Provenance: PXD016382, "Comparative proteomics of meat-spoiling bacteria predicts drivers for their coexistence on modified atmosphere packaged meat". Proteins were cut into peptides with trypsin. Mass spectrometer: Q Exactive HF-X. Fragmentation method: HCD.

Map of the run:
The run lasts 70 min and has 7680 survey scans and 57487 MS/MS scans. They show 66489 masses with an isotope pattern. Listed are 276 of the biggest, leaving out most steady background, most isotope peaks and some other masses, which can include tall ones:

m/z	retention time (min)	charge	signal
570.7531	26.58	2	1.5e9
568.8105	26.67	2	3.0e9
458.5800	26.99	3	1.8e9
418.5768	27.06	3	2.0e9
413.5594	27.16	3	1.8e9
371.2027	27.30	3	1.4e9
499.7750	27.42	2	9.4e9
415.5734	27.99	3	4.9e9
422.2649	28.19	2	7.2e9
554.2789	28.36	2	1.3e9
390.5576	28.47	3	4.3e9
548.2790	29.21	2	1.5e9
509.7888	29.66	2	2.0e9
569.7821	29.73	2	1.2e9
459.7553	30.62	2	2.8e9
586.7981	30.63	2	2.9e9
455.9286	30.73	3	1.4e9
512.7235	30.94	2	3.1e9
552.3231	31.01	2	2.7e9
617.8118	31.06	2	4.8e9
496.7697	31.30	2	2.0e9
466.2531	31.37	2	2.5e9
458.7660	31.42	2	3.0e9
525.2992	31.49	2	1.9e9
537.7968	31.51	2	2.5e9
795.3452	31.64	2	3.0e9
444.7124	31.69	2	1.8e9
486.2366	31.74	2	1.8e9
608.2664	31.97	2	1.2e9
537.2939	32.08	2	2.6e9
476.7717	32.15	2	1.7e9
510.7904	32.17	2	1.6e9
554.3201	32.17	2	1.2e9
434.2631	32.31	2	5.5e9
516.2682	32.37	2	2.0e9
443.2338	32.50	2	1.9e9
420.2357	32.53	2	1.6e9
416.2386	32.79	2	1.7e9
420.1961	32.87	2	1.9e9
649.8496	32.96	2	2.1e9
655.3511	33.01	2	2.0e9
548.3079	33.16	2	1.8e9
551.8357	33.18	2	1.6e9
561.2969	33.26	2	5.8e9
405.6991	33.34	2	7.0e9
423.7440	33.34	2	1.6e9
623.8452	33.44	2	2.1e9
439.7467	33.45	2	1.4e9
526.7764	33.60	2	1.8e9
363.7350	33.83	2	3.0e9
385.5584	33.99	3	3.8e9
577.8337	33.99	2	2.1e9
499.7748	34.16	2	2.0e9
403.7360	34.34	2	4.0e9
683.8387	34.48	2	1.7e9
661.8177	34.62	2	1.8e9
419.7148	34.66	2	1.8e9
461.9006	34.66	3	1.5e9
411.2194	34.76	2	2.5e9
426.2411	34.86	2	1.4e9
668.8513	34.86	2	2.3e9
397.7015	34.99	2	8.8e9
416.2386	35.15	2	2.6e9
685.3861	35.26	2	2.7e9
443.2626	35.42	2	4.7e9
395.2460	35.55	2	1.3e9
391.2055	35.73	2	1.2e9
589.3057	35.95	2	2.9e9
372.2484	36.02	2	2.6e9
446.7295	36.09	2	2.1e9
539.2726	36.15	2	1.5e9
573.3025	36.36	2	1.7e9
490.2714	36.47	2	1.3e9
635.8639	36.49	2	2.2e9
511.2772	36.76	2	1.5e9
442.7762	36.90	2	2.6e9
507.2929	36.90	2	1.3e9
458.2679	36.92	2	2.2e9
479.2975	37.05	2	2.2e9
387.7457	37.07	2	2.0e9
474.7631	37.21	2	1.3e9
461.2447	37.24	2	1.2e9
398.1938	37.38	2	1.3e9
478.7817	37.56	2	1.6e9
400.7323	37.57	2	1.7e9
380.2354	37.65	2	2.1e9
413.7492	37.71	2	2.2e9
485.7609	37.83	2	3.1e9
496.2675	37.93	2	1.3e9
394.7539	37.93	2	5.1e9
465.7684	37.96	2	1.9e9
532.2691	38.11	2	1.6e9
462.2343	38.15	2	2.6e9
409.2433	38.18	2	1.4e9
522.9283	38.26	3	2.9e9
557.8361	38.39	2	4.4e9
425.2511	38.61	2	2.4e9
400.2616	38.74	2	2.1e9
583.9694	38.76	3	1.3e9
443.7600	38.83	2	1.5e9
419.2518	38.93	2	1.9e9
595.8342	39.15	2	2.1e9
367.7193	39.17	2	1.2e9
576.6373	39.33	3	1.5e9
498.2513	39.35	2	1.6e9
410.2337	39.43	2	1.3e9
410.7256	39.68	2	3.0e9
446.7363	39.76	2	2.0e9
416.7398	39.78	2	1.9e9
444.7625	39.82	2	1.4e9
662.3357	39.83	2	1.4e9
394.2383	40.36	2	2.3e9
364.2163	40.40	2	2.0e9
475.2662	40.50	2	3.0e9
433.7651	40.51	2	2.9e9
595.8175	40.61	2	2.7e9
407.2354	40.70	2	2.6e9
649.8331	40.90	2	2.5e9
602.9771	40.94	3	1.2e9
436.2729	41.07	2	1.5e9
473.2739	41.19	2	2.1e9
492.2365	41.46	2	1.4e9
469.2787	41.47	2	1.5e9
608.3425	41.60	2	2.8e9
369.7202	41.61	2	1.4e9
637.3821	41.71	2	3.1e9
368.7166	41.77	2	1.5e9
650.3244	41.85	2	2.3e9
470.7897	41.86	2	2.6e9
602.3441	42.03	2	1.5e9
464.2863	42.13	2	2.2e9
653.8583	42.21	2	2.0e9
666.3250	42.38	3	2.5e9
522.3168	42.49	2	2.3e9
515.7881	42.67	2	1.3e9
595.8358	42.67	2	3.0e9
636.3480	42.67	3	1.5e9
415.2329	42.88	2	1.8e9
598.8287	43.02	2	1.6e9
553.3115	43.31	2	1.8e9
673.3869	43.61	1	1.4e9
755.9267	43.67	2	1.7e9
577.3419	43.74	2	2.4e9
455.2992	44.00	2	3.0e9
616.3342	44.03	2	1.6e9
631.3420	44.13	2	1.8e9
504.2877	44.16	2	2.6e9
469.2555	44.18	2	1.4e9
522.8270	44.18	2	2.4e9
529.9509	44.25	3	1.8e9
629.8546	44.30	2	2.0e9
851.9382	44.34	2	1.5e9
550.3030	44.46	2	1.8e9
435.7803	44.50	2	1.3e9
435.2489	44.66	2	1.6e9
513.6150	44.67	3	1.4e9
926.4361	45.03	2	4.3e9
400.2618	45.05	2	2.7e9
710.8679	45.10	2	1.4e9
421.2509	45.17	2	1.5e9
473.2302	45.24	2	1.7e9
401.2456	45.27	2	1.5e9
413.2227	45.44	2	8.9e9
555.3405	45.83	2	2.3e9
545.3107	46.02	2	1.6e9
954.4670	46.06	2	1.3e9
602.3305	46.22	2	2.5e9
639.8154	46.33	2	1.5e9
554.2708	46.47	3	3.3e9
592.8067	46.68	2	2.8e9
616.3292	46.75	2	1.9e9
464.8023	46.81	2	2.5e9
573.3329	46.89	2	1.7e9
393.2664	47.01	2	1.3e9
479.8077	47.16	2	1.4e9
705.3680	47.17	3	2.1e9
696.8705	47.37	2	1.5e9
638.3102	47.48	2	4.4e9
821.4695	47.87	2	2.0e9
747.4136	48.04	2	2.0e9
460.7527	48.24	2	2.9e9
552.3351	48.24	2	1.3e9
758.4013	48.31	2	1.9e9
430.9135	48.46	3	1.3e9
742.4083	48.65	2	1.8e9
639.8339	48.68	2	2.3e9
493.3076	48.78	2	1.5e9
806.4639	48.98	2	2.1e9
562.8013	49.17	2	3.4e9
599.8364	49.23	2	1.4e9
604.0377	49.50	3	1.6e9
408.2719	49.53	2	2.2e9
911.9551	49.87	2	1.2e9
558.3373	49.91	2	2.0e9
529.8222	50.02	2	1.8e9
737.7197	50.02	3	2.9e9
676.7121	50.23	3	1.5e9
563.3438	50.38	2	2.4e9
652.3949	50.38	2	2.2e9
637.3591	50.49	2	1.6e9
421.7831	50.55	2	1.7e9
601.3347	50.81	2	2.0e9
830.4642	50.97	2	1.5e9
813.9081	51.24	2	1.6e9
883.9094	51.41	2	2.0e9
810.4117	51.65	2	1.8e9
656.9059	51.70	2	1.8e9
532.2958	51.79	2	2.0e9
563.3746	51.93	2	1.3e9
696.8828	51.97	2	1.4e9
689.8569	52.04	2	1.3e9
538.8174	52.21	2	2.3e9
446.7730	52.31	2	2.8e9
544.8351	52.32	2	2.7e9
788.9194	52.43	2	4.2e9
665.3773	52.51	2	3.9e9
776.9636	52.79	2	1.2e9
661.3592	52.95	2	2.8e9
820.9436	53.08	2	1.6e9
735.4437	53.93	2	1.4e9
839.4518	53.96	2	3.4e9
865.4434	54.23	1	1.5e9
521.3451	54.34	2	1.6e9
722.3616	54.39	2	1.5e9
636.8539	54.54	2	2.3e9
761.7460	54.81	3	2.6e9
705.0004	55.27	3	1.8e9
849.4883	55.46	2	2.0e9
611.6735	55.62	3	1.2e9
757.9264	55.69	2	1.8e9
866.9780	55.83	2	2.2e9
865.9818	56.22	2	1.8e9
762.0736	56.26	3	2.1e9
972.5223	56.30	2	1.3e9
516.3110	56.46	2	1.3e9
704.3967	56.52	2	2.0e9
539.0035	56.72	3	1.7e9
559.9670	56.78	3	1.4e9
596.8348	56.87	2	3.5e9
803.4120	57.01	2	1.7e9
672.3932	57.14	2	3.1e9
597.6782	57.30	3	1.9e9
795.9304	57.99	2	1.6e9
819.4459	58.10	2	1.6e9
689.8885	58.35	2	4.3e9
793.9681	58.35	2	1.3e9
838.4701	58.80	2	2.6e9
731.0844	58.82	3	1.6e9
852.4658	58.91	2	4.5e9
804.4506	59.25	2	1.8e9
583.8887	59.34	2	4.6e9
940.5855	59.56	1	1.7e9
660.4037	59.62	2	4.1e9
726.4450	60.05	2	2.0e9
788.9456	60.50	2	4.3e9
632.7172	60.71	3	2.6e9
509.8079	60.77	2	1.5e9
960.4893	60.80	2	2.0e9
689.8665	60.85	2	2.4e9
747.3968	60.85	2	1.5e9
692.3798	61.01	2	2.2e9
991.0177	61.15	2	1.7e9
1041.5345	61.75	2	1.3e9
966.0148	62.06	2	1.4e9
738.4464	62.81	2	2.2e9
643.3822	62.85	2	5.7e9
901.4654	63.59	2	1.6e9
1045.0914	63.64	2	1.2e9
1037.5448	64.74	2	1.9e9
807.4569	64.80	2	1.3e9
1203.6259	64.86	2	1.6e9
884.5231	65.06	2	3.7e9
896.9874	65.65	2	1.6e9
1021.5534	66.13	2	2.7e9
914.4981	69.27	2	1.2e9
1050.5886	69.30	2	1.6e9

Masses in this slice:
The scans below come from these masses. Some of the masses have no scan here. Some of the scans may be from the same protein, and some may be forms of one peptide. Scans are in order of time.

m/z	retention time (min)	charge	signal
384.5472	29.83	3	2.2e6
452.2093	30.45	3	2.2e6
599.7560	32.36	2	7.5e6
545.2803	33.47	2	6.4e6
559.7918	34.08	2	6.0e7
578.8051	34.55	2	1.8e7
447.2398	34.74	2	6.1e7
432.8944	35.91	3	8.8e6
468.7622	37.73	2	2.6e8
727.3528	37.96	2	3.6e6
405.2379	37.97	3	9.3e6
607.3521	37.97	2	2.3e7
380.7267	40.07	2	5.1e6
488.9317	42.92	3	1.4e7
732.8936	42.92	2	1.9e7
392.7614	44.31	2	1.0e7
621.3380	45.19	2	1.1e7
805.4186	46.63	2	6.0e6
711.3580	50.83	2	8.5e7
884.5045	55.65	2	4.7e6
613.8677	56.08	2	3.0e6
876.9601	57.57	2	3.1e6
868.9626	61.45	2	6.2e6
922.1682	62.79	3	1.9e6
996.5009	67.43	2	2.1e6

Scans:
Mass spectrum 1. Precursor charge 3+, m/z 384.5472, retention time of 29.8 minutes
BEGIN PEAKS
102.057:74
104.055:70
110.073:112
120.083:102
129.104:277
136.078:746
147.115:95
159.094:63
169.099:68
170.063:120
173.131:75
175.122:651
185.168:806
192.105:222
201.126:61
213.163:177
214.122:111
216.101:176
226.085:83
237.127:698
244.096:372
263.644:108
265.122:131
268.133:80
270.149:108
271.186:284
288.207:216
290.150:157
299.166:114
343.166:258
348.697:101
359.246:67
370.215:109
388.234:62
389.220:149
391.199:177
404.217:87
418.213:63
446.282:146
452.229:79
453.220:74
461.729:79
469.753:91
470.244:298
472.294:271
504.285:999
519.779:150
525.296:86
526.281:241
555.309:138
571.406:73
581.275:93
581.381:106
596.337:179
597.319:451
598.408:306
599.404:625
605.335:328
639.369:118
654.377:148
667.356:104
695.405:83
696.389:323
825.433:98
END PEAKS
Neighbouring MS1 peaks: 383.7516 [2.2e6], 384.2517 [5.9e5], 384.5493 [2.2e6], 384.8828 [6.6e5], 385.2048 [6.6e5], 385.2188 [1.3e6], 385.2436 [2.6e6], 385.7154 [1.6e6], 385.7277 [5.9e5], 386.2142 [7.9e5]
Top hit: SKTEIM(+15.99)SALR
Certainty: 90%
Labelled peaks: 175.12 = y1; 288.21 = y2; 446.28 = y4; 102.06 = imm. E; 104.06 = imm. M; 359.25 = y3
Looks chimeric with: IVNEVAHVNR (3+), giving 213.16 = b2; 388.23 = y3; 525.30 = y4; 596.34 = y5; 695.41 = y6

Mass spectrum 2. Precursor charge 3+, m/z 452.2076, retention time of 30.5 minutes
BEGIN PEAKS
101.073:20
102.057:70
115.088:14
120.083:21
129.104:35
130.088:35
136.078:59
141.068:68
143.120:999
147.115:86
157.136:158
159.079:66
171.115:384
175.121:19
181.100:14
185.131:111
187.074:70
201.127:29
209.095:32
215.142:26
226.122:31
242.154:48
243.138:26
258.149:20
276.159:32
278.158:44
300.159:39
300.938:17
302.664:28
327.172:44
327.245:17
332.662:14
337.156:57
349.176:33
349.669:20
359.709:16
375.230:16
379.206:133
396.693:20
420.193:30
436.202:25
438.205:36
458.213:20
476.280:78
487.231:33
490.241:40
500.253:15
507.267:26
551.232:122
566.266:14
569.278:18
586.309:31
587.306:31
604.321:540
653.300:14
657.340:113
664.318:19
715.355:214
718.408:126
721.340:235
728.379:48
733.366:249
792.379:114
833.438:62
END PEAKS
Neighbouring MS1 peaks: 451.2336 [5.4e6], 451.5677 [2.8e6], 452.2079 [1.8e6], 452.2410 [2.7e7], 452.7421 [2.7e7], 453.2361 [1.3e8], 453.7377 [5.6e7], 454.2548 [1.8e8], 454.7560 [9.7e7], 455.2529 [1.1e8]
Top hit: RIDDSDSDFER
Certainty: 90%
Labelled peaks: 102.06 = imm. E; 226.12 = y3++; 120.08 = imm. F; 175.12 = y1; 569.28 = b5-H2O; 500.25 = b4; 653.30 = y5; 566.27 = y4

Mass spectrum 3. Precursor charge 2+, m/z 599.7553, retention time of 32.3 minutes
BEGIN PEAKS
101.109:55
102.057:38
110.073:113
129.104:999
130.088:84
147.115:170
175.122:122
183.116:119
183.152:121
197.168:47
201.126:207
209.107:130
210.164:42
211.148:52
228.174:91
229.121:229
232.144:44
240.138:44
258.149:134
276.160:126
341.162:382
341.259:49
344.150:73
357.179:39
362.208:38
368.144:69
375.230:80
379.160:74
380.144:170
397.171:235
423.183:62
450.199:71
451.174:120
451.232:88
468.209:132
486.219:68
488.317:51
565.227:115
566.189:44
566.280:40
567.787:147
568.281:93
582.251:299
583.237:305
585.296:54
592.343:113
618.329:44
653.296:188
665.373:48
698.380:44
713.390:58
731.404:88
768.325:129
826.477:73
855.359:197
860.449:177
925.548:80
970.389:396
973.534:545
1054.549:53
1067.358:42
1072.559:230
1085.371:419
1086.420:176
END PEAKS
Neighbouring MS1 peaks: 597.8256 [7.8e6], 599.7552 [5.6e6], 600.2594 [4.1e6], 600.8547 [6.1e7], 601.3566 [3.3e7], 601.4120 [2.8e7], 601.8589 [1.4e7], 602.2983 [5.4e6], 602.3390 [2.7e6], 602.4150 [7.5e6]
Compared with scan 2, the neutral mass is about 156.10 Da lighter. The peaks in common include scan 2's y1 and y5. Shifted by that mass: scan 2's b4 to 344.15 (b3 here).
Top hit: IDDSDSDFER
Certainty: 99%
Labelled peaks: 970.39 = y8; 229.12 = b2; 201.13 = a2; 855.36 = y7; 653.30 = y5; 768.33 = y6; 175.12 = y1; 451.23 = y3; 344.15 = b3; 102.06 = imm. E

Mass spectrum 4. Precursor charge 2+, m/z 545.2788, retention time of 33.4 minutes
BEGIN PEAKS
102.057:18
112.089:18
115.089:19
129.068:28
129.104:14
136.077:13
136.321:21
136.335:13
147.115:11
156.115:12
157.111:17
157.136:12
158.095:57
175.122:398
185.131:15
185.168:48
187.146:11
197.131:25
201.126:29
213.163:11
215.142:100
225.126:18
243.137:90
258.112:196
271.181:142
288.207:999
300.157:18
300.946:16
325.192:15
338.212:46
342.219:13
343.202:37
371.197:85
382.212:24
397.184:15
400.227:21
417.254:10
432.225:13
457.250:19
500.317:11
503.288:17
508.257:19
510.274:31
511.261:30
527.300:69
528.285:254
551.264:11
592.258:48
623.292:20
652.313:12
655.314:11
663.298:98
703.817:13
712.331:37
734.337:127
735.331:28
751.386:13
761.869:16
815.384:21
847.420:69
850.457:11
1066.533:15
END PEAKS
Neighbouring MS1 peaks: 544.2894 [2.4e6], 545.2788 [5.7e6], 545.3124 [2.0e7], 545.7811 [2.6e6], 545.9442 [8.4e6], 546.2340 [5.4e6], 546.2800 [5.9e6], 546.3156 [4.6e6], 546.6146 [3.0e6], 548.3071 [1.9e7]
Top hit: ELLAAC(+57.02)QER
Certainty: 99%
Labelled peaks: 175.12 = y1; 734.34 = y6; 215.14 = a2; 663.30 = y5; 243.14 = b2; 847.42 = y7; 158.10 = y1-NH3; 592.26 = y4; 338.21 = b3-H2O; 225.13 = b2-H2O; 112.09 = imm. R-NH3; 102.06 = a1; 157.11 = y1-H2O; 432.23 = y3

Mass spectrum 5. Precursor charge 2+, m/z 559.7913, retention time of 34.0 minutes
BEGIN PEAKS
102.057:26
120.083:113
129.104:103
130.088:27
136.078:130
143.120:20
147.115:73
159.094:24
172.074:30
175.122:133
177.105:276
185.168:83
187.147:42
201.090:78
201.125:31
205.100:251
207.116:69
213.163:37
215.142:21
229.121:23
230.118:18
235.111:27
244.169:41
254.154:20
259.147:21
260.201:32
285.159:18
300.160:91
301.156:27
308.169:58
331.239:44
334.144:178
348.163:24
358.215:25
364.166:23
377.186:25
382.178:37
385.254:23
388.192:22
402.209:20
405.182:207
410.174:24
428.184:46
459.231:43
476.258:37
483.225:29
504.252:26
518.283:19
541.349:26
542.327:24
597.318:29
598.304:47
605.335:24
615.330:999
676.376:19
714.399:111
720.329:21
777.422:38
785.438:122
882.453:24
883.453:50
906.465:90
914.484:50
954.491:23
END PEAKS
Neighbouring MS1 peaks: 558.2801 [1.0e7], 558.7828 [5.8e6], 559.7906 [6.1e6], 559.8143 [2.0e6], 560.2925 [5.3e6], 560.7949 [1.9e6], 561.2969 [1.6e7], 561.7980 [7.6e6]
Top hit: GFEAVPTQNR
Certainty: 99%
Labelled peaks: 615.33 = y5; 177.11 = a2; 205.10 = b2; 405.18 = b4; 334.14 = b3; 175.12 = y1; 785.44 = y7; 120.08 = imm. F; 714.40 = y6; 300.16 = int. EAV; 201.09 = int. EA; 308.17 = y5++; 914.48 = y8; 598.30 = y5-NH3; 476.26 = a5; 597.32 = y5-H2O; 504.25 = b5; 102.06 = imm. E; 377.19 = a4; 348.16 = int. FEA; 230.12 = int. TQ

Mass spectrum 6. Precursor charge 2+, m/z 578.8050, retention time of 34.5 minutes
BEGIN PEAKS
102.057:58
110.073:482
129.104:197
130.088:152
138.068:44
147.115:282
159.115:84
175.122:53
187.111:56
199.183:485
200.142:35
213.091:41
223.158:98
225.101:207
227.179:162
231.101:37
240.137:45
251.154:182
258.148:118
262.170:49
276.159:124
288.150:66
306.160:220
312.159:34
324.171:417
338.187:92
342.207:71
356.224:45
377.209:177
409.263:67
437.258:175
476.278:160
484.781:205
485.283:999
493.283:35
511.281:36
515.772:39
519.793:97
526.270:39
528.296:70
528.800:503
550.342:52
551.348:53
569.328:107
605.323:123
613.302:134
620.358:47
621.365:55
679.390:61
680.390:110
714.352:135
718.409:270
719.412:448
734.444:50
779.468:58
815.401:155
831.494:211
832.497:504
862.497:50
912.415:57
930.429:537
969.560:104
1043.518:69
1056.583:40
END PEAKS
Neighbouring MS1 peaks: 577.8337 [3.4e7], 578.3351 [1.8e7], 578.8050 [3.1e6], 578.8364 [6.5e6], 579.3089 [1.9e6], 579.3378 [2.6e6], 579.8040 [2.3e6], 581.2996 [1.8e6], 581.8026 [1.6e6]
Top hit: LLDTTSSTYR
Certainty: 99%
Labelled peaks: 930.43 = y8; 199.18 = a2; 227.18 = b2; 815.40 = y7; 714.35 = y6; 613.30 = y5; 338.19 = y2; 342.21 = b3; 1043.52 = y9; 912.42 = y8-H2O; 175.12 = y1; 526.27 = y4
Looks chimeric with: VSHLIEVTEK (2+), giving 147.12 = y1; 187.11 = b2; 276.16 = y2; 324.17 = b3; 377.21 = y3; 437.26 = b4; 476.28 = y4; 550.34 = b5; 605.32 = y5; 679.39 = b6; 718.41 = y6; 831.49 = y7

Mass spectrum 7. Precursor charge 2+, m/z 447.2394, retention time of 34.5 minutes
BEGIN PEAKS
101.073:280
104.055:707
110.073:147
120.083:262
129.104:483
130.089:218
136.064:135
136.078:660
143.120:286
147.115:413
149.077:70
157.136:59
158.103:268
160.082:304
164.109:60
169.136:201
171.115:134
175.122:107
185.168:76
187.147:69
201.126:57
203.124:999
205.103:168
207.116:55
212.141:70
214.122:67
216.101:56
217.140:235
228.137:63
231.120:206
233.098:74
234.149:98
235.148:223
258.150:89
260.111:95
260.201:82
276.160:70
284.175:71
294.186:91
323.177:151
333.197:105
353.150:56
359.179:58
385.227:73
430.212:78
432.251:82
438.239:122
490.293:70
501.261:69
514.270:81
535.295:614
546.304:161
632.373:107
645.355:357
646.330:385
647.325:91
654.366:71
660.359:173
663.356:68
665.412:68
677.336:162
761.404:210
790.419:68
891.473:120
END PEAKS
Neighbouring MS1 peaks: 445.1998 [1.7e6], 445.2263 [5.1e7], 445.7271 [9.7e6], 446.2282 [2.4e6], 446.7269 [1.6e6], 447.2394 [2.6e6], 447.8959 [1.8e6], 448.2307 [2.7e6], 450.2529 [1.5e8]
Top hit: MVQPGSFK
Certainty: 99%
Labelled peaks: 203.12 = a2; 104.06 = imm. M; 535.30 = y5; 129.10 = y1-H2O; 147.12 = y1; 646.33 = y6-NH3; 101.07 = imm. Q; 120.08 = imm. F; 130.09 = y1-NH3; 231.12 = b2; 323.18 = y6-H2O++; 438.24 = y4; 294.19 = y2; 663.36 = y6; 359.18 = b3

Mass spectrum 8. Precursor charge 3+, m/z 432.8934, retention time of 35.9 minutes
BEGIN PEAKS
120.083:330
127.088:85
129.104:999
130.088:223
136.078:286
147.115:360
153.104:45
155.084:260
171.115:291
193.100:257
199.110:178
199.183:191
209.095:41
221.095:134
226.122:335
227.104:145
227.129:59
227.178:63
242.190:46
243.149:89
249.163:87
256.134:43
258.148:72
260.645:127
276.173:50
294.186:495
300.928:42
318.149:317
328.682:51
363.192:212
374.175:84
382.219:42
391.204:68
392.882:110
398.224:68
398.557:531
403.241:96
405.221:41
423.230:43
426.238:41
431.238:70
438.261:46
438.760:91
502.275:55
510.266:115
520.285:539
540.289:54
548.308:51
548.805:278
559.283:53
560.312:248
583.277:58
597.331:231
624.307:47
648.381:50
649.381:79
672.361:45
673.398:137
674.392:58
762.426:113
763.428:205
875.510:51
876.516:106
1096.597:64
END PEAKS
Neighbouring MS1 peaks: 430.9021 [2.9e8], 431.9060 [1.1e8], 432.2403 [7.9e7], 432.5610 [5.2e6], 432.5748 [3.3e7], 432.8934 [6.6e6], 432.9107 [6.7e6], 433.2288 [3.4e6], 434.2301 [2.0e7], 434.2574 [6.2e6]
Top hit: IKIDSDNFSEK as its M+1 isotope
Certainty: 70%
Labelled peaks: 129.10 = y1-H2O; 147.12 = y1; 120.08 = imm. F; 130.09 = y1-NH3; 363.19 = y3; 510.27 = y4; 258.15 = y2-H2O; 583.28 = y10-NH3++; 624.31 = y5; 242.19 = b2; 672.36 = b6

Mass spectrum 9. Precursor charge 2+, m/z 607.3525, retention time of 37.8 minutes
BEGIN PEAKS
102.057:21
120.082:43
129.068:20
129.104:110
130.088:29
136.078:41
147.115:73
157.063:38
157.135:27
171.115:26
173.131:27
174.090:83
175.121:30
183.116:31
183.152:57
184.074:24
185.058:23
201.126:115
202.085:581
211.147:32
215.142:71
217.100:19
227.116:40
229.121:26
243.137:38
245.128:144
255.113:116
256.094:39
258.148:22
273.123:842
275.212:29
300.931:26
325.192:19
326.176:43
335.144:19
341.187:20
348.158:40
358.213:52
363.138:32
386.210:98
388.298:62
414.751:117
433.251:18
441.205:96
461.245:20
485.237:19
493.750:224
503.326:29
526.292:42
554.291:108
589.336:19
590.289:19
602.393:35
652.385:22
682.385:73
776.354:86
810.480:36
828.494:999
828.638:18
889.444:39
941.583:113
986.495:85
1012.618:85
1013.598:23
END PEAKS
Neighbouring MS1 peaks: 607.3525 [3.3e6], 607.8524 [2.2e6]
Top hit: NSAIPEVDLKK
Certainty: 99%
Labelled peaks: 828.49 = y7; 273.12 = b3; 202.09 = b2; 245.13 = a3; 414.75 = y7++; 255.11 = b3-H2O; 201.13 = int. EV-CO; 941.58 = y8; 129.10 = y1-H2O; 554.29 = int. PEVDL; 386.21 = b4; 441.21 = int. PEVD; 1012.62 = y9; 174.09 = a2; 682.39 = int. PEVDLK; 147.12 = y1; 388.30 = y3; 183.15 = int. IP-CO; 358.21 = a4; 326.18 = int. PEV; 256.09 = b3-NH3; 810.48 = y7-H2O; 602.39 = y5; 211.15 = int. IP; 130.09 = y1-NH3; 503.33 = y4; 275.21 = y2; 229.12 = int. EV; 184.07 = b2-H2O; 185.06 = b2-NH3; 102.06 = imm. E

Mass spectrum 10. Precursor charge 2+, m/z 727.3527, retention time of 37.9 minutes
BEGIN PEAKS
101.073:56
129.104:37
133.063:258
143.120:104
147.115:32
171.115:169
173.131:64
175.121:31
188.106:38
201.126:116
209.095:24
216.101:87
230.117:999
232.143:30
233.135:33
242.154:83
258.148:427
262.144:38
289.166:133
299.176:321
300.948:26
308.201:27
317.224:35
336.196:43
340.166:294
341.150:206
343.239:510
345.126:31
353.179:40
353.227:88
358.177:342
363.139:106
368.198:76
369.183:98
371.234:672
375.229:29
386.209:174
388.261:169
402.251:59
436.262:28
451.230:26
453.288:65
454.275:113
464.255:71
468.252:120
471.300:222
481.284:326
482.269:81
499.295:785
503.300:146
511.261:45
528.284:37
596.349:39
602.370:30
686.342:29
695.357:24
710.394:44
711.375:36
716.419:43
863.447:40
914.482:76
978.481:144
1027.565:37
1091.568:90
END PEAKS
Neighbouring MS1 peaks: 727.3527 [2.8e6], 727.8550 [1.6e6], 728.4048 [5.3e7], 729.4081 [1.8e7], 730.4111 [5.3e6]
Top hit: NTM(+15.99)IDM(+15.99)NVTLGGR
Certainty: 90%
Labelled peaks: 503.30 = y5; 978.48 = y9; 289.17 = y3; 363.14 = b3; 1091.57 = y10; 216.10 = b2; 914.48 = y9-CH4SO; 402.25 = y4; 716.42 = y7; 863.45 = y8; 188.11 = a2; 1027.57 = y10-CH4SO; 345.13 = b3-H2O; 175.12 = y1; 602.37 = y6; 232.14 = y2; 695.36 = precursor-CH4SO++

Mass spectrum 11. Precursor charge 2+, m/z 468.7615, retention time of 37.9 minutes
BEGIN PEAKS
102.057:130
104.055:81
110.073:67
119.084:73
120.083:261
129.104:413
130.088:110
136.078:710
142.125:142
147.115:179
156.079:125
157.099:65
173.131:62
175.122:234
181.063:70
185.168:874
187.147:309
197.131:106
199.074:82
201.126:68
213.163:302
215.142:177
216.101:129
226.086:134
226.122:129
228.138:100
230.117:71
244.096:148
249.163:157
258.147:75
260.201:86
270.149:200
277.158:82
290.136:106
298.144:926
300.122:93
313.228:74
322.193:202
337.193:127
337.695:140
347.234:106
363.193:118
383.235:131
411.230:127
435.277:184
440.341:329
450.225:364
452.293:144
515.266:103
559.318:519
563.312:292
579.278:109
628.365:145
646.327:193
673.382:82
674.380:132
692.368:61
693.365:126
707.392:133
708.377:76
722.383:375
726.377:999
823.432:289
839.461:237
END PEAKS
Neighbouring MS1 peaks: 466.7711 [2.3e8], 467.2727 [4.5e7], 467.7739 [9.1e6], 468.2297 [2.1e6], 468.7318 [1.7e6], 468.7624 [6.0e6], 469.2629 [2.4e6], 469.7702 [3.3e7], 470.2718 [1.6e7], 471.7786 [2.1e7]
Top hit: ITYPDSIK
Certainty: 99%
Labelled peaks: 136.08 = imm. Y; 559.32 = y5; 129.10 = y1-H2O; 722.38 = y6; 187.15 = a2; 823.43 = y7; 147.12 = y1; 215.14 = b2; 130.09 = y1-NH3; 197.13 = b2-H2O; 347.23 = y3; 300.12 = int. PDS; 260.20 = y2

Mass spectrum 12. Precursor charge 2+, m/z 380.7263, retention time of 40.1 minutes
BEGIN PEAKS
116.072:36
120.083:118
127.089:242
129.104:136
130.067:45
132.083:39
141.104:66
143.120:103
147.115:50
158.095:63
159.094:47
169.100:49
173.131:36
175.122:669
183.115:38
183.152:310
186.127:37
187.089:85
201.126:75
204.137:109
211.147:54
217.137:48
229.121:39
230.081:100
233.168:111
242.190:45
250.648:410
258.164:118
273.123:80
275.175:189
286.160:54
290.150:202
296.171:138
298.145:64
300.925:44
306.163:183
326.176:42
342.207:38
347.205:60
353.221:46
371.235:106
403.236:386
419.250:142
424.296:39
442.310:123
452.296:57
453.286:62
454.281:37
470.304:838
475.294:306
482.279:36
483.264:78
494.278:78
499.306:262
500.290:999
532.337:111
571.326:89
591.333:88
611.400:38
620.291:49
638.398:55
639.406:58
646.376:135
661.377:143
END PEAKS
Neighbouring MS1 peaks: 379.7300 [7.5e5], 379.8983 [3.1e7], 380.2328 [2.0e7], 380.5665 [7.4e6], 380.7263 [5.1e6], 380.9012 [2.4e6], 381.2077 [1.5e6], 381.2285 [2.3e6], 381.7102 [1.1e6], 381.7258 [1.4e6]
Top hit: VWSIAGK
Certainty: 90%
Labelled peaks: 475.29 = y5; 275.18 = y3; 661.38 = y6; 129.10 = y1-H2O; 258.16 = a2; 204.14 = y2; 371.24 = y4-NH3; 286.16 = b2; 147.12 = y1; 159.09 = imm. W; 186.13 = y2-H2O
Looks chimeric with: KLEVPAPIDR (3+), giving 175.12 = y1; 242.19 = b2; 290.15 = y2; 403.24 = y3; 470.30 = b4; 500.29 = y4; 571.33 = y5; 638.40 = b6

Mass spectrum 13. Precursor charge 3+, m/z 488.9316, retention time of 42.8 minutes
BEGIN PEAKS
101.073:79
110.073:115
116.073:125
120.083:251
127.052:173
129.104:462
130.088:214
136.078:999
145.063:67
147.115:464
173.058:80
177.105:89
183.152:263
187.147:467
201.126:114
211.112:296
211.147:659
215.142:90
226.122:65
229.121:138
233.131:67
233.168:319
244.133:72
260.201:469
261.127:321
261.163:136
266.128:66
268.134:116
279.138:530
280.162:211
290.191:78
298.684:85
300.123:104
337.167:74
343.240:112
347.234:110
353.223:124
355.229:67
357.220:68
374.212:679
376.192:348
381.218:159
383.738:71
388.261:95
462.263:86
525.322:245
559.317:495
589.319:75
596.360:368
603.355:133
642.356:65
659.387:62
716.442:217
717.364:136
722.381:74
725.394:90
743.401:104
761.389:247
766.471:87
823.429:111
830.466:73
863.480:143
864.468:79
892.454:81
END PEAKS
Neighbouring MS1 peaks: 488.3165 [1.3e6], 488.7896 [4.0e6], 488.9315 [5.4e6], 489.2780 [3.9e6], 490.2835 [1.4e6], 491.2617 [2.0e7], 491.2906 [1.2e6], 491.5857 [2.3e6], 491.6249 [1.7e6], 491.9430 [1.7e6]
Against scan 11, the neutral mass is about 528.26 Da heavier. Shared peaks include scan 11's y1, y2, y3, y5, y6 and y7. Shifted by that mass: that scan's b2 to 743.40 (b7 here).
Top hit: GDLDKITYPDSIK
Certainty: 99%
Labelled peaks: 136.08 = imm. Y; 559.32 = y5; 260.20 = y2; 147.12 = y1; 129.10 = y1-H2O; 130.09 = y1-NH3; 280.16 = y5++; 268.13 = b3-H2O; 343.24 = int. KIT; 823.43 = y7; 347.23 = y3; 743.40 = b7; 300.12 = int. PDS; 725.39 = b7-H2O; 462.26 = y4; 173.06 = b2; 722.38 = y6; 357.22 = int. LDK; 145.06 = a2; 642.36 = b6

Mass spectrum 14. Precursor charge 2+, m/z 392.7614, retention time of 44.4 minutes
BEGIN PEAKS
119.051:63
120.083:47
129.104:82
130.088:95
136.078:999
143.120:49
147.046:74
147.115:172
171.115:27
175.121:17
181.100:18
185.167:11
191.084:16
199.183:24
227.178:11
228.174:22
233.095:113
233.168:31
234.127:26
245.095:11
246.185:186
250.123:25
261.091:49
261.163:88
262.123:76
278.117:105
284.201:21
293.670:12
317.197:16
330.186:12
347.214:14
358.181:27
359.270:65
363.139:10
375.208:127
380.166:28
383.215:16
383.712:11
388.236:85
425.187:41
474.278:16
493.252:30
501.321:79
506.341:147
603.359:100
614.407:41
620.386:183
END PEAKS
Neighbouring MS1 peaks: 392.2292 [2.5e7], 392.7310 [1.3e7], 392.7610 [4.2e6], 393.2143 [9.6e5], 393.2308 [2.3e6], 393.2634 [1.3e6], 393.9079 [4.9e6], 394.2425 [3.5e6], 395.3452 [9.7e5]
Top hit: GLLLAAAR
Certainty: 75%
Labelled peaks: 388.24 = y4; 501.32 = y5; 143.12 = a2; 614.41 = y6; 171.12 = b2; 284.20 = b3; 175.12 = y1; 317.20 = y3

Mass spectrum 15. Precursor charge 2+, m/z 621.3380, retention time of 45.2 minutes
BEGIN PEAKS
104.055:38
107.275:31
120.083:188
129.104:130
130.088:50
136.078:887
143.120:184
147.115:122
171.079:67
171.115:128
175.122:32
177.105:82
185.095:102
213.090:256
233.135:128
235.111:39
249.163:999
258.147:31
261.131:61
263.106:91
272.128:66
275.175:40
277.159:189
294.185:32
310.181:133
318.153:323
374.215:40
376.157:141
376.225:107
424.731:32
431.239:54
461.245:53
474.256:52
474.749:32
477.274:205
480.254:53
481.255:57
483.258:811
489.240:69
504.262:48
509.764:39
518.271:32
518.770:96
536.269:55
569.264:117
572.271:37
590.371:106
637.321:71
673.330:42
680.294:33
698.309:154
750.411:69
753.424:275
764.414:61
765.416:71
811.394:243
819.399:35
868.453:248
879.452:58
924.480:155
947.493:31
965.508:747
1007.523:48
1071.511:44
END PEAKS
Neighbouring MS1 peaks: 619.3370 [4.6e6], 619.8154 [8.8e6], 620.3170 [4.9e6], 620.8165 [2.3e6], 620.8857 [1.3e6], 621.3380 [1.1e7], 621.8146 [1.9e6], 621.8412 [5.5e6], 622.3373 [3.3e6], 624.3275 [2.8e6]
Top hit: YLPDYLTTQK
Certainty: 90%
Labelled peaks: 249.16 = a2; 136.08 = imm. Y; 483.26 = y8++; 965.51 = y8; 753.42 = y6; 213.09 = int. PD; 868.45 = y7; 477.27 = y4; 277.16 = b2; 376.16 = int. PDY; 129.10 = y1-H2O; 147.12 = y1; 376.23 = y3; 185.10 = int. PD-CO; 489.24 = b4; 461.25 = a4; 474.26 = y8-H2O++; 130.09 = y1-NH3; 374.22 = b3; 275.18 = y2; 474.75 = y8-NH3++; 258.15 = y2-NH3; 947.49 = y8-H2O

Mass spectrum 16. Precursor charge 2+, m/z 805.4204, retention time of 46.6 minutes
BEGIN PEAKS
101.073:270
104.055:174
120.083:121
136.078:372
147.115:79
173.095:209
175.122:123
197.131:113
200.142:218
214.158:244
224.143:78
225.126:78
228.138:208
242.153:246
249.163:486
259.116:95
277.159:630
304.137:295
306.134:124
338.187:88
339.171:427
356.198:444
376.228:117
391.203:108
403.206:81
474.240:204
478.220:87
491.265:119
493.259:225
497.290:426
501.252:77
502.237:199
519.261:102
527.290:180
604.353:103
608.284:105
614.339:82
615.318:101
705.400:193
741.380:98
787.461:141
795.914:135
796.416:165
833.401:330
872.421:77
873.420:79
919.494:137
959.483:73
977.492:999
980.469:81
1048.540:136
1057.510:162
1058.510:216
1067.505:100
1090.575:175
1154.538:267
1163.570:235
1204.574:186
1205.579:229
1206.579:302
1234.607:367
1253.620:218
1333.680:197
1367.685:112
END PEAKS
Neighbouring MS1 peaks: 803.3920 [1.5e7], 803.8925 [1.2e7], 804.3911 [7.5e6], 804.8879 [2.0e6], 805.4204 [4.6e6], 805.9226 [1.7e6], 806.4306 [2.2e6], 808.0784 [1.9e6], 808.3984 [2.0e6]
Top hit: YLVADEDVTLNTTR
Certainty: 99%
Labelled peaks: 277.16 = b2; 249.16 = a2; 136.08 = imm. Y; 1234.61 = y11; 1163.57 = y10; 474.24 = y4-NH3; 1333.68 = y12; 705.40 = y6; 796.42 = precursor-H2O++; 919.49 = y8; 1048.54 = y9; 175.12 = y1; 491.27 = y4; 376.23 = b3; 604.35 = y5
Looks chimeric with: QLNYLPSTTIDTDK (2+), giving 147.12 = y1; 242.15 = b2; 356.20 = b3; 478.22 = y4; 519.26 = b4; 977.49 = y9; 1090.58 = y10; 1367.69 = y12

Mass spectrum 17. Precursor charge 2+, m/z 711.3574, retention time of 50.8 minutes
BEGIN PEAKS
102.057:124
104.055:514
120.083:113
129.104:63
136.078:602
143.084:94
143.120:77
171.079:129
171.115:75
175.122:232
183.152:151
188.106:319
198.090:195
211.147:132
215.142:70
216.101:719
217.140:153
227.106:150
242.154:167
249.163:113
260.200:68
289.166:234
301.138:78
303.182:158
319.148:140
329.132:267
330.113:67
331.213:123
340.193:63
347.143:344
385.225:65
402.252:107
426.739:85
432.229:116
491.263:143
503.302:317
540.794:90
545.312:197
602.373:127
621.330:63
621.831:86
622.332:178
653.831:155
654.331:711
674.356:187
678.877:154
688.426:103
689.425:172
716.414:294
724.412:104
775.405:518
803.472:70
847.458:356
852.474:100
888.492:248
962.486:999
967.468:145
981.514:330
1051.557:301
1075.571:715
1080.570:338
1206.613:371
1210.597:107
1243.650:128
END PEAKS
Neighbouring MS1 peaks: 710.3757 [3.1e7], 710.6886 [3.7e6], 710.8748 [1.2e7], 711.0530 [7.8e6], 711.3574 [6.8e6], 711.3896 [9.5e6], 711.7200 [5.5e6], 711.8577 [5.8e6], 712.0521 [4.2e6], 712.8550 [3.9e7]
Compared with scan 10, the neutral mass is about 31.99 Da lighter. The peaks in common include that scan's b2, y1, y3, y4, y5, y6 and y7.
Top hit: NTMIDMNVTLGGR
Certainty: 99%
Labelled peaks: 962.49 = y9; 216.10 = b2; 1075.57 = y10; 654.33 = y12++; 104.06 = imm. M; 1206.61 = y11; 847.46 = y8; 347.14 = b3; 188.11 = a2; 503.30 = y5; 716.41 = y7; 329.13 = b3-H2O; 289.17 = y3; 175.12 = y1; 198.09 = b2-H2O; 319.15 = a3; 602.37 = y6; 402.25 = y4; 143.12 = int. LG-CO; 171.12 = int. LG; 215.14 = int. TL; 330.11 = b3-NH3; 385.23 = y4-NH3

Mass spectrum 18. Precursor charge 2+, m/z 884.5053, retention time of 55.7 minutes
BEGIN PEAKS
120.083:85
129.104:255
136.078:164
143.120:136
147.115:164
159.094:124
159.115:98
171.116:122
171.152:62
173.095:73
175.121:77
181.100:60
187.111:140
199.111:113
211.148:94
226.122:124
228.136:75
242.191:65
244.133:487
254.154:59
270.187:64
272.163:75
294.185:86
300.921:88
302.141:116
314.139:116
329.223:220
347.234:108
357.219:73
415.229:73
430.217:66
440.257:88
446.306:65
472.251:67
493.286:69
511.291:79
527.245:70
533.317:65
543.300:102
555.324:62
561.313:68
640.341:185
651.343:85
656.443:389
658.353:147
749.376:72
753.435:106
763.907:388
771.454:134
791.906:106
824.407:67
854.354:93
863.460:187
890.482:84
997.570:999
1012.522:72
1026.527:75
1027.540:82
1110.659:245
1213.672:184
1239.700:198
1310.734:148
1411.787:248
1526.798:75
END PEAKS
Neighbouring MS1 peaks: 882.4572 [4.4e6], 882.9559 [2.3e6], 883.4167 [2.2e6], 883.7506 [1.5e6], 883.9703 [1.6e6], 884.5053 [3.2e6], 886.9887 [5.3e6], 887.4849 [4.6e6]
Top hit: SVGITAELPEDPIVTVK
Certainty: 99%
Labelled peaks: 997.57 = y9; 244.13 = b3; 656.44 = y6; 129.10 = y1-H2O; 1411.79 = y13; 1110.66 = y10; 329.22 = y3-H2O; 1239.70 = y11; 640.34 = b7-H2O; 147.12 = y1; 1310.73 = y12; 658.35 = b7; 187.11 = b2; 143.12 = int. GI-CO; 226.12 = b3-H2O; 171.12 = int. GI; 302.14 = int. TAE; 347.23 = y3; 159.12 = a2; 211.15 = int. LP; 440.26 = b5-H2O; 651.34 = int. PEDPIV; 511.29 = b6-H2O; 272.16 = int. GIT; 357.22 = b4; 173.10 = int. TA; 446.31 = y4; 270.19 = int. VGI; 254.15 = int. GIT-H2O

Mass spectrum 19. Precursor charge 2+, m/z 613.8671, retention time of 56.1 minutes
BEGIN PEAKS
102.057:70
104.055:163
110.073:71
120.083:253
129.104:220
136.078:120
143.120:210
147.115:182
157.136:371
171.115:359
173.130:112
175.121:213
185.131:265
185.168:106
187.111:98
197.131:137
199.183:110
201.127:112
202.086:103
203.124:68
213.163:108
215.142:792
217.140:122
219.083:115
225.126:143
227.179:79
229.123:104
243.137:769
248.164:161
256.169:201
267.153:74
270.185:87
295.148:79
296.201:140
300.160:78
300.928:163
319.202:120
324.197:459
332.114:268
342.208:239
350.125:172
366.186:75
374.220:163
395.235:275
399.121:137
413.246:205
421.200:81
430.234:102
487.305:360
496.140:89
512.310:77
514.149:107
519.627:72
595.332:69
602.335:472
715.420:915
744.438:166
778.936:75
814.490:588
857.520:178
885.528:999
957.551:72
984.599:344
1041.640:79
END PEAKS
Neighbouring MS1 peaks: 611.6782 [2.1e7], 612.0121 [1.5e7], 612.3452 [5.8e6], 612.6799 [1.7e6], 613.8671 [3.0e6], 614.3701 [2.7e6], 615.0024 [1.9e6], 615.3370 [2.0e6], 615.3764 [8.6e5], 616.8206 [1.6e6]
Top hit: ELVAVLDLAQR
Certainty: 99%
Labelled peaks: 885.53 = y8; 715.42 = y6; 215.14 = a2; 243.14 = b2; 814.49 = y7; 602.34 = y5; 324.20 = b3-H2O; 157.14 = int. LA-CO; 487.31 = y4; 171.12 = int. VA; 984.60 = y9; 395.24 = b4-H2O; 185.13 = int. LA; 342.21 = b3; 175.12 = y1; 143.12 = int. VA-CO; 413.25 = b4; 374.22 = y3; 225.13 = b2-H2O; 201.13 = int. LD-CO; 213.16 = int. LV; 185.17 = int. LV-CO; 229.12 = int. LD; 270.19 = int. VAV; 300.16 = int. DLA; 512.31 = b5; 102.06 = a1

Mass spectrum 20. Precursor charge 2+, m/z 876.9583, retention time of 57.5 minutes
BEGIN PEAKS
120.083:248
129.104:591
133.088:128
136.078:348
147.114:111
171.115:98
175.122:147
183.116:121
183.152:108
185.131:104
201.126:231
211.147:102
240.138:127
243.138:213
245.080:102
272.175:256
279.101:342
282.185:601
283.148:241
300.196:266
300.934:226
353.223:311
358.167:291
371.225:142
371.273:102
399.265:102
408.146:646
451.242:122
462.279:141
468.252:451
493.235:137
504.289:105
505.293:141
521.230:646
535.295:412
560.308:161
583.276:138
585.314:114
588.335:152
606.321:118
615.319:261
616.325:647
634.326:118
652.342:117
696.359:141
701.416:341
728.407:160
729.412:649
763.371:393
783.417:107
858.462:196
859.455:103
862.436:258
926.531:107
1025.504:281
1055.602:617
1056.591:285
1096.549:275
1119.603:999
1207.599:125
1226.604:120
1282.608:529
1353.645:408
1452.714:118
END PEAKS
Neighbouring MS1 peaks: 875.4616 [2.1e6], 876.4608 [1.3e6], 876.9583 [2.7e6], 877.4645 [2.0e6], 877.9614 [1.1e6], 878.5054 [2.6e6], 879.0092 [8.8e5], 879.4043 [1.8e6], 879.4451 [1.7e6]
Top hit: VTVVAGEAYVGEDSSIR as its M+1 isotope
Certainty: 90%
Labelled peaks: 282.19 = b3-H2O; 1282.61 = y12; 1353.65 = y13; 763.37 = y7; 136.08 = imm. Y; 1025.50 = y9; 1096.55 = y10; 300.20 = b3; 862.44 = y8; 201.13 = b2; 175.12 = y1; 183.12 = b2-H2O; 1452.71 = y14; 371.27 = a4; 399.27 = b4

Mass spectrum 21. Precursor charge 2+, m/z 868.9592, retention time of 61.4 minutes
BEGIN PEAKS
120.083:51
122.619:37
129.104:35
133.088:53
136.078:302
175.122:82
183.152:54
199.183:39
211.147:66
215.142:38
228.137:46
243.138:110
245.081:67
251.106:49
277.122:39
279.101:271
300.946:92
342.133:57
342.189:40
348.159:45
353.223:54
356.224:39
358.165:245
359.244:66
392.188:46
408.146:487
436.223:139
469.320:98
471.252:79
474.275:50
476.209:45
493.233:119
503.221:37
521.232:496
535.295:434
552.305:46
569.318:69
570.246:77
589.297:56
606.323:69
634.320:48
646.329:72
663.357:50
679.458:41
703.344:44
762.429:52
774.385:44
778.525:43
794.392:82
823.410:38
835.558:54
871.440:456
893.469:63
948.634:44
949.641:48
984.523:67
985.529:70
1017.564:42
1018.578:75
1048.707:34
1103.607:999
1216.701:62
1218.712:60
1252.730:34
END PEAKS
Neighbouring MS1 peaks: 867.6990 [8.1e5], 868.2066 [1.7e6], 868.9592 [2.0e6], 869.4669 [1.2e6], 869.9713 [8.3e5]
Top hit: YDELIPLMVQPGSFK
Certainty: 99%
Labelled peaks: 1103.61 = y10; 521.23 = b4; 408.15 = b3; 535.30 = y5; 136.08 = imm. Y; 279.10 = b2; 358.17 = int. DEL; 493.23 = a4; 243.14 = int. EL; 471.25 = int. DELI; 646.33 = y6-NH3; 606.32 = a5; 569.32 = int. PLMVQ; 245.08 = int. DE; 211.15 = int. IP; 893.47 = y8; 1216.70 = y11; 183.15 = int. IP-CO; 762.43 = y7; 120.08 = imm. F; 663.36 = y6; 251.11 = a2; 634.32 = b5; 552.31 = y10++; 228.14 = int. VQ; 342.19 = int. PLM; 356.22 = int. ELI; 215.14 = int. EL-CO; 503.22 = b4-H2O; 129.10 = y1-H2O
Looks chimeric with: KLNIPIVGIVDTNC(+57.02)DPDEIDYVIPANDDAIR (4+), giving 175.12 = y1; 359.24 = y3; 469.32 = b4; 474.28 = y4; 679.46 = b6; 703.34 = y6; 774.39 = y7; 778.53 = b7; 871.44 = y8; 948.63 = b9; 984.52 = y9

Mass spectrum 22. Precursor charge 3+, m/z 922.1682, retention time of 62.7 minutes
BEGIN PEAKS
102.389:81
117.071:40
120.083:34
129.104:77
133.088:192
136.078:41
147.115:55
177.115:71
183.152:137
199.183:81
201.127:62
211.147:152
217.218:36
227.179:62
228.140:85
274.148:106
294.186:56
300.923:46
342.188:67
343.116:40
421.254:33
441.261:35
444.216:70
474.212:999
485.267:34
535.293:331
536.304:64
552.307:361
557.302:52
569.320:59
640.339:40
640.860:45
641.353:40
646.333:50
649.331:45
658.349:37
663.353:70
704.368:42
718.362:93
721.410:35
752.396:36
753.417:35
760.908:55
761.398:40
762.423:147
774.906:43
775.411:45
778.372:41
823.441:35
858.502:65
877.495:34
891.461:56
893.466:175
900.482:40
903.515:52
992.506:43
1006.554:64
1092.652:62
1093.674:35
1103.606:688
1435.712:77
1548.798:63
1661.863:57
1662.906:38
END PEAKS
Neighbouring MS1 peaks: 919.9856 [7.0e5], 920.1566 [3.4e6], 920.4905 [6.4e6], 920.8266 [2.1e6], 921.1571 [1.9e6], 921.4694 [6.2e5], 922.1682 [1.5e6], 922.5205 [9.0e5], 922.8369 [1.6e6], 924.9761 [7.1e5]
Compared with scan 21, this peptide measures about 1027.58 Da heavier. Shared peaks include scan 21's y5, y6, y7, y8, y10 and y10++. Moved by the same mass: scan 21's b3 to 1435.71 (b12 here), b4 to 1548.80 (b13 here), b5 to 1661.86 (b14 here).
Top hit: ISDQLTLEKYDELIPLMVQPGSFK
Certainty: 99%
Labelled peaks: 1103.61 = y10; 552.31 = y10++; 535.29 = y5; 893.47 = y8; 211.15 = int. IP; 762.42 = y7; 183.15 = int. IP-CO; 718.36 = b12++; 199.18 = int. LI-CO; 129.10 = y1-H2O; 1435.71 = b12; 444.22 = b4; 663.35 = y6; 342.19 = int. PLM; 1006.55 = y9; 1548.80 = b13; 201.13 = b2; 227.18 = int. LI; 569.32 = int. PLMVQ; 1661.86 = b14; 294.19 = y2; 147.12 = y1; 557.30 = b5; 646.33 = y6-NH3; 775.41 = b13++ 13C; 774.91 = b13++; 136.08 = imm. Y; 640.34 = b6-H2O; 900.48 = b8; 658.35 = b6; 721.41 = y13-NH3++; 753.42 = b7-H2O; 441.26 = int. PLMV; 120.08 = imm. F

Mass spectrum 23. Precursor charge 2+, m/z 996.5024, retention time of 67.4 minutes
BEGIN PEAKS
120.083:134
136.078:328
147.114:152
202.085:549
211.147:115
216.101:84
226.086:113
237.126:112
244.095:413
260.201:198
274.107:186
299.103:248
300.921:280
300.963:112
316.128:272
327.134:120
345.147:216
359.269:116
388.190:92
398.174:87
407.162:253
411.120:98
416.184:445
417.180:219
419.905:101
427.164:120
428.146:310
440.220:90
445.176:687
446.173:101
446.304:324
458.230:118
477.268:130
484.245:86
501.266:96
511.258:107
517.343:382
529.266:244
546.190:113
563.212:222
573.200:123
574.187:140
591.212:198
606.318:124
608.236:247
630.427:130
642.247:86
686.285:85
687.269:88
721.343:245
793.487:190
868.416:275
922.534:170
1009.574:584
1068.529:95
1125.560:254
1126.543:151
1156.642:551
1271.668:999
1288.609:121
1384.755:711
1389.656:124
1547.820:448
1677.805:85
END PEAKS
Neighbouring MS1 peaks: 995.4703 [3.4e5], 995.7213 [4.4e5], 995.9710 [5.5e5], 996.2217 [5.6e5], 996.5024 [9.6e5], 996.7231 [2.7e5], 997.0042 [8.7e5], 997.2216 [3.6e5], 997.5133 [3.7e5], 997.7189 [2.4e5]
Top hit: SNNEYLDFSEYIASVIK
Certainty: 99%
Labelled peaks: 1271.67 = y11; 1384.76 = y12; 445.18 = b4; 1009.57 = y9; 1156.64 = y10; 202.09 = b2; 1547.82 = y13; 244.10 = int. NE; 517.34 = y5; 136.08 = imm. Y; 446.30 = y4; 428.15 = b4-NH3; 316.13 = b3; 407.16 = int. NEY; 299.10 = b3-NH3; 608.24 = b5; 417.18 = a4; 260.20 = y2; 591.21 = b5-NH3; 793.49 = y7; 922.53 = y8; 147.11 = y1; 120.08 = imm. F; 630.43 = y6; 427.16 = b4-H2O; 359.27 = y3; 226.09 = int. NE-H2O; 216.10 = int. NE-CO

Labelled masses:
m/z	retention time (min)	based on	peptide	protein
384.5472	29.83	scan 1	SKTEIM(+15.99)SALR	dapD
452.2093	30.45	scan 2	RIDDSDSDFER	Uncharacterized protein (A0A1D2L5Z1)
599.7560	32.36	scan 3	IDDSDSDFER	Uncharacterized protein (A0A1D2L5Z1)
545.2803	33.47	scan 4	ELLAAC(+57.02)QER	menE
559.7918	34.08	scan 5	GFEAVPTQNR	dut
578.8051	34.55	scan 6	LLDTTSSTYR	menE
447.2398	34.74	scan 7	MVQPGSFK	Uncharacterized protein (A0A1D2L5Z1)
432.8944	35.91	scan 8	IKIDSDNFSEK as its M+1 isotope (uncertain)	Uncharacterized protein (A0A1D2L5Z1), if the peptide is right
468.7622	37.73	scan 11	ITYPDSIK	dapD
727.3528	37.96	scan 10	NTM(+15.99)IDM(+15.99)NVTLGGR	dapD
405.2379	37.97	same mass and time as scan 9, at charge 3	NSAIPEVDLKK	dapD
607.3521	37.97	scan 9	NSAIPEVDLKK	dapD
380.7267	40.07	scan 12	VWSIAGK	menE
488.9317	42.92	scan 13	GDLDKITYPDSIK	dapD
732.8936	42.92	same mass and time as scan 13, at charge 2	GDLDKITYPDSIK	dapD
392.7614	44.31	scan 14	GLLLAAAR (uncertain)	Bifunctional glyoxylate/hydroxypyruvate reductase B (A0A1D2LQ16), if the peptide is right
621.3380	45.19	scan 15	YLPDYLTTQK	Bifunctional glyoxylate/hydroxypyruvate reductase B (A0A1D2LQ16)
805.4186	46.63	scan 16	YLVADEDVTLNTTR	dut
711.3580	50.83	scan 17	NTMIDMNVTLGGR	dapD
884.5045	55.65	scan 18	SVGITAELPEDPIVTVK	FeS cluster biogenesis domain-containing protein (A0A1D2K8N2)
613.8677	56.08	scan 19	ELVAVLDLAQR	menE
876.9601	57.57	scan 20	VTVVAGEAYVGEDSSIR as its M+1 isotope	lpdA
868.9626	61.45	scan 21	YDELIPLMVQPGSFK	Uncharacterized protein (A0A1D2L5Z1)
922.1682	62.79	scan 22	ISDQLTLEKYDELIPLMVQPGSFK	Uncharacterized protein (A0A1D2L5Z1)
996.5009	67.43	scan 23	SNNEYLDFSEYIASVIK	Uncharacterized protein (A0A1D2L5Z1)

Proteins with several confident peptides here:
- Scans 1, 9, 10, 11, 13 and 17: 5 peptides of 2,3,4,5-tetrahydropyridine-2,6-dicarboxylate N-acetyltransferase (dapD, A0A1D2KYQ9). These scans cover residues 28-40, 79-89, 127-139 and 225-234 of its 236 residues.
- Scans 2, 3, 7, 21, 22 and 23: 6 peptides of Uncharacterized protein (CNY62_00430, A0A1D2L5Z1). These scans cover residues 135-158 and 414-441 of its 516 residues. Scan 8 may belong here too.
- Scans 4, 6, 12 and 19: 4 peptides of 2-succinylbenzoate--CoA ligase (menE, A0A291KHQ6). These scans cover residues 36-42, 109-119, 246-255 and 273-281 of its 478 residues.
- Scans 5 and 16: 2 peptides of dUTP diphosphatase (dut, A0A1D2K4F2). These scans cover residues 5-14 and 131-144 of its 154 residues.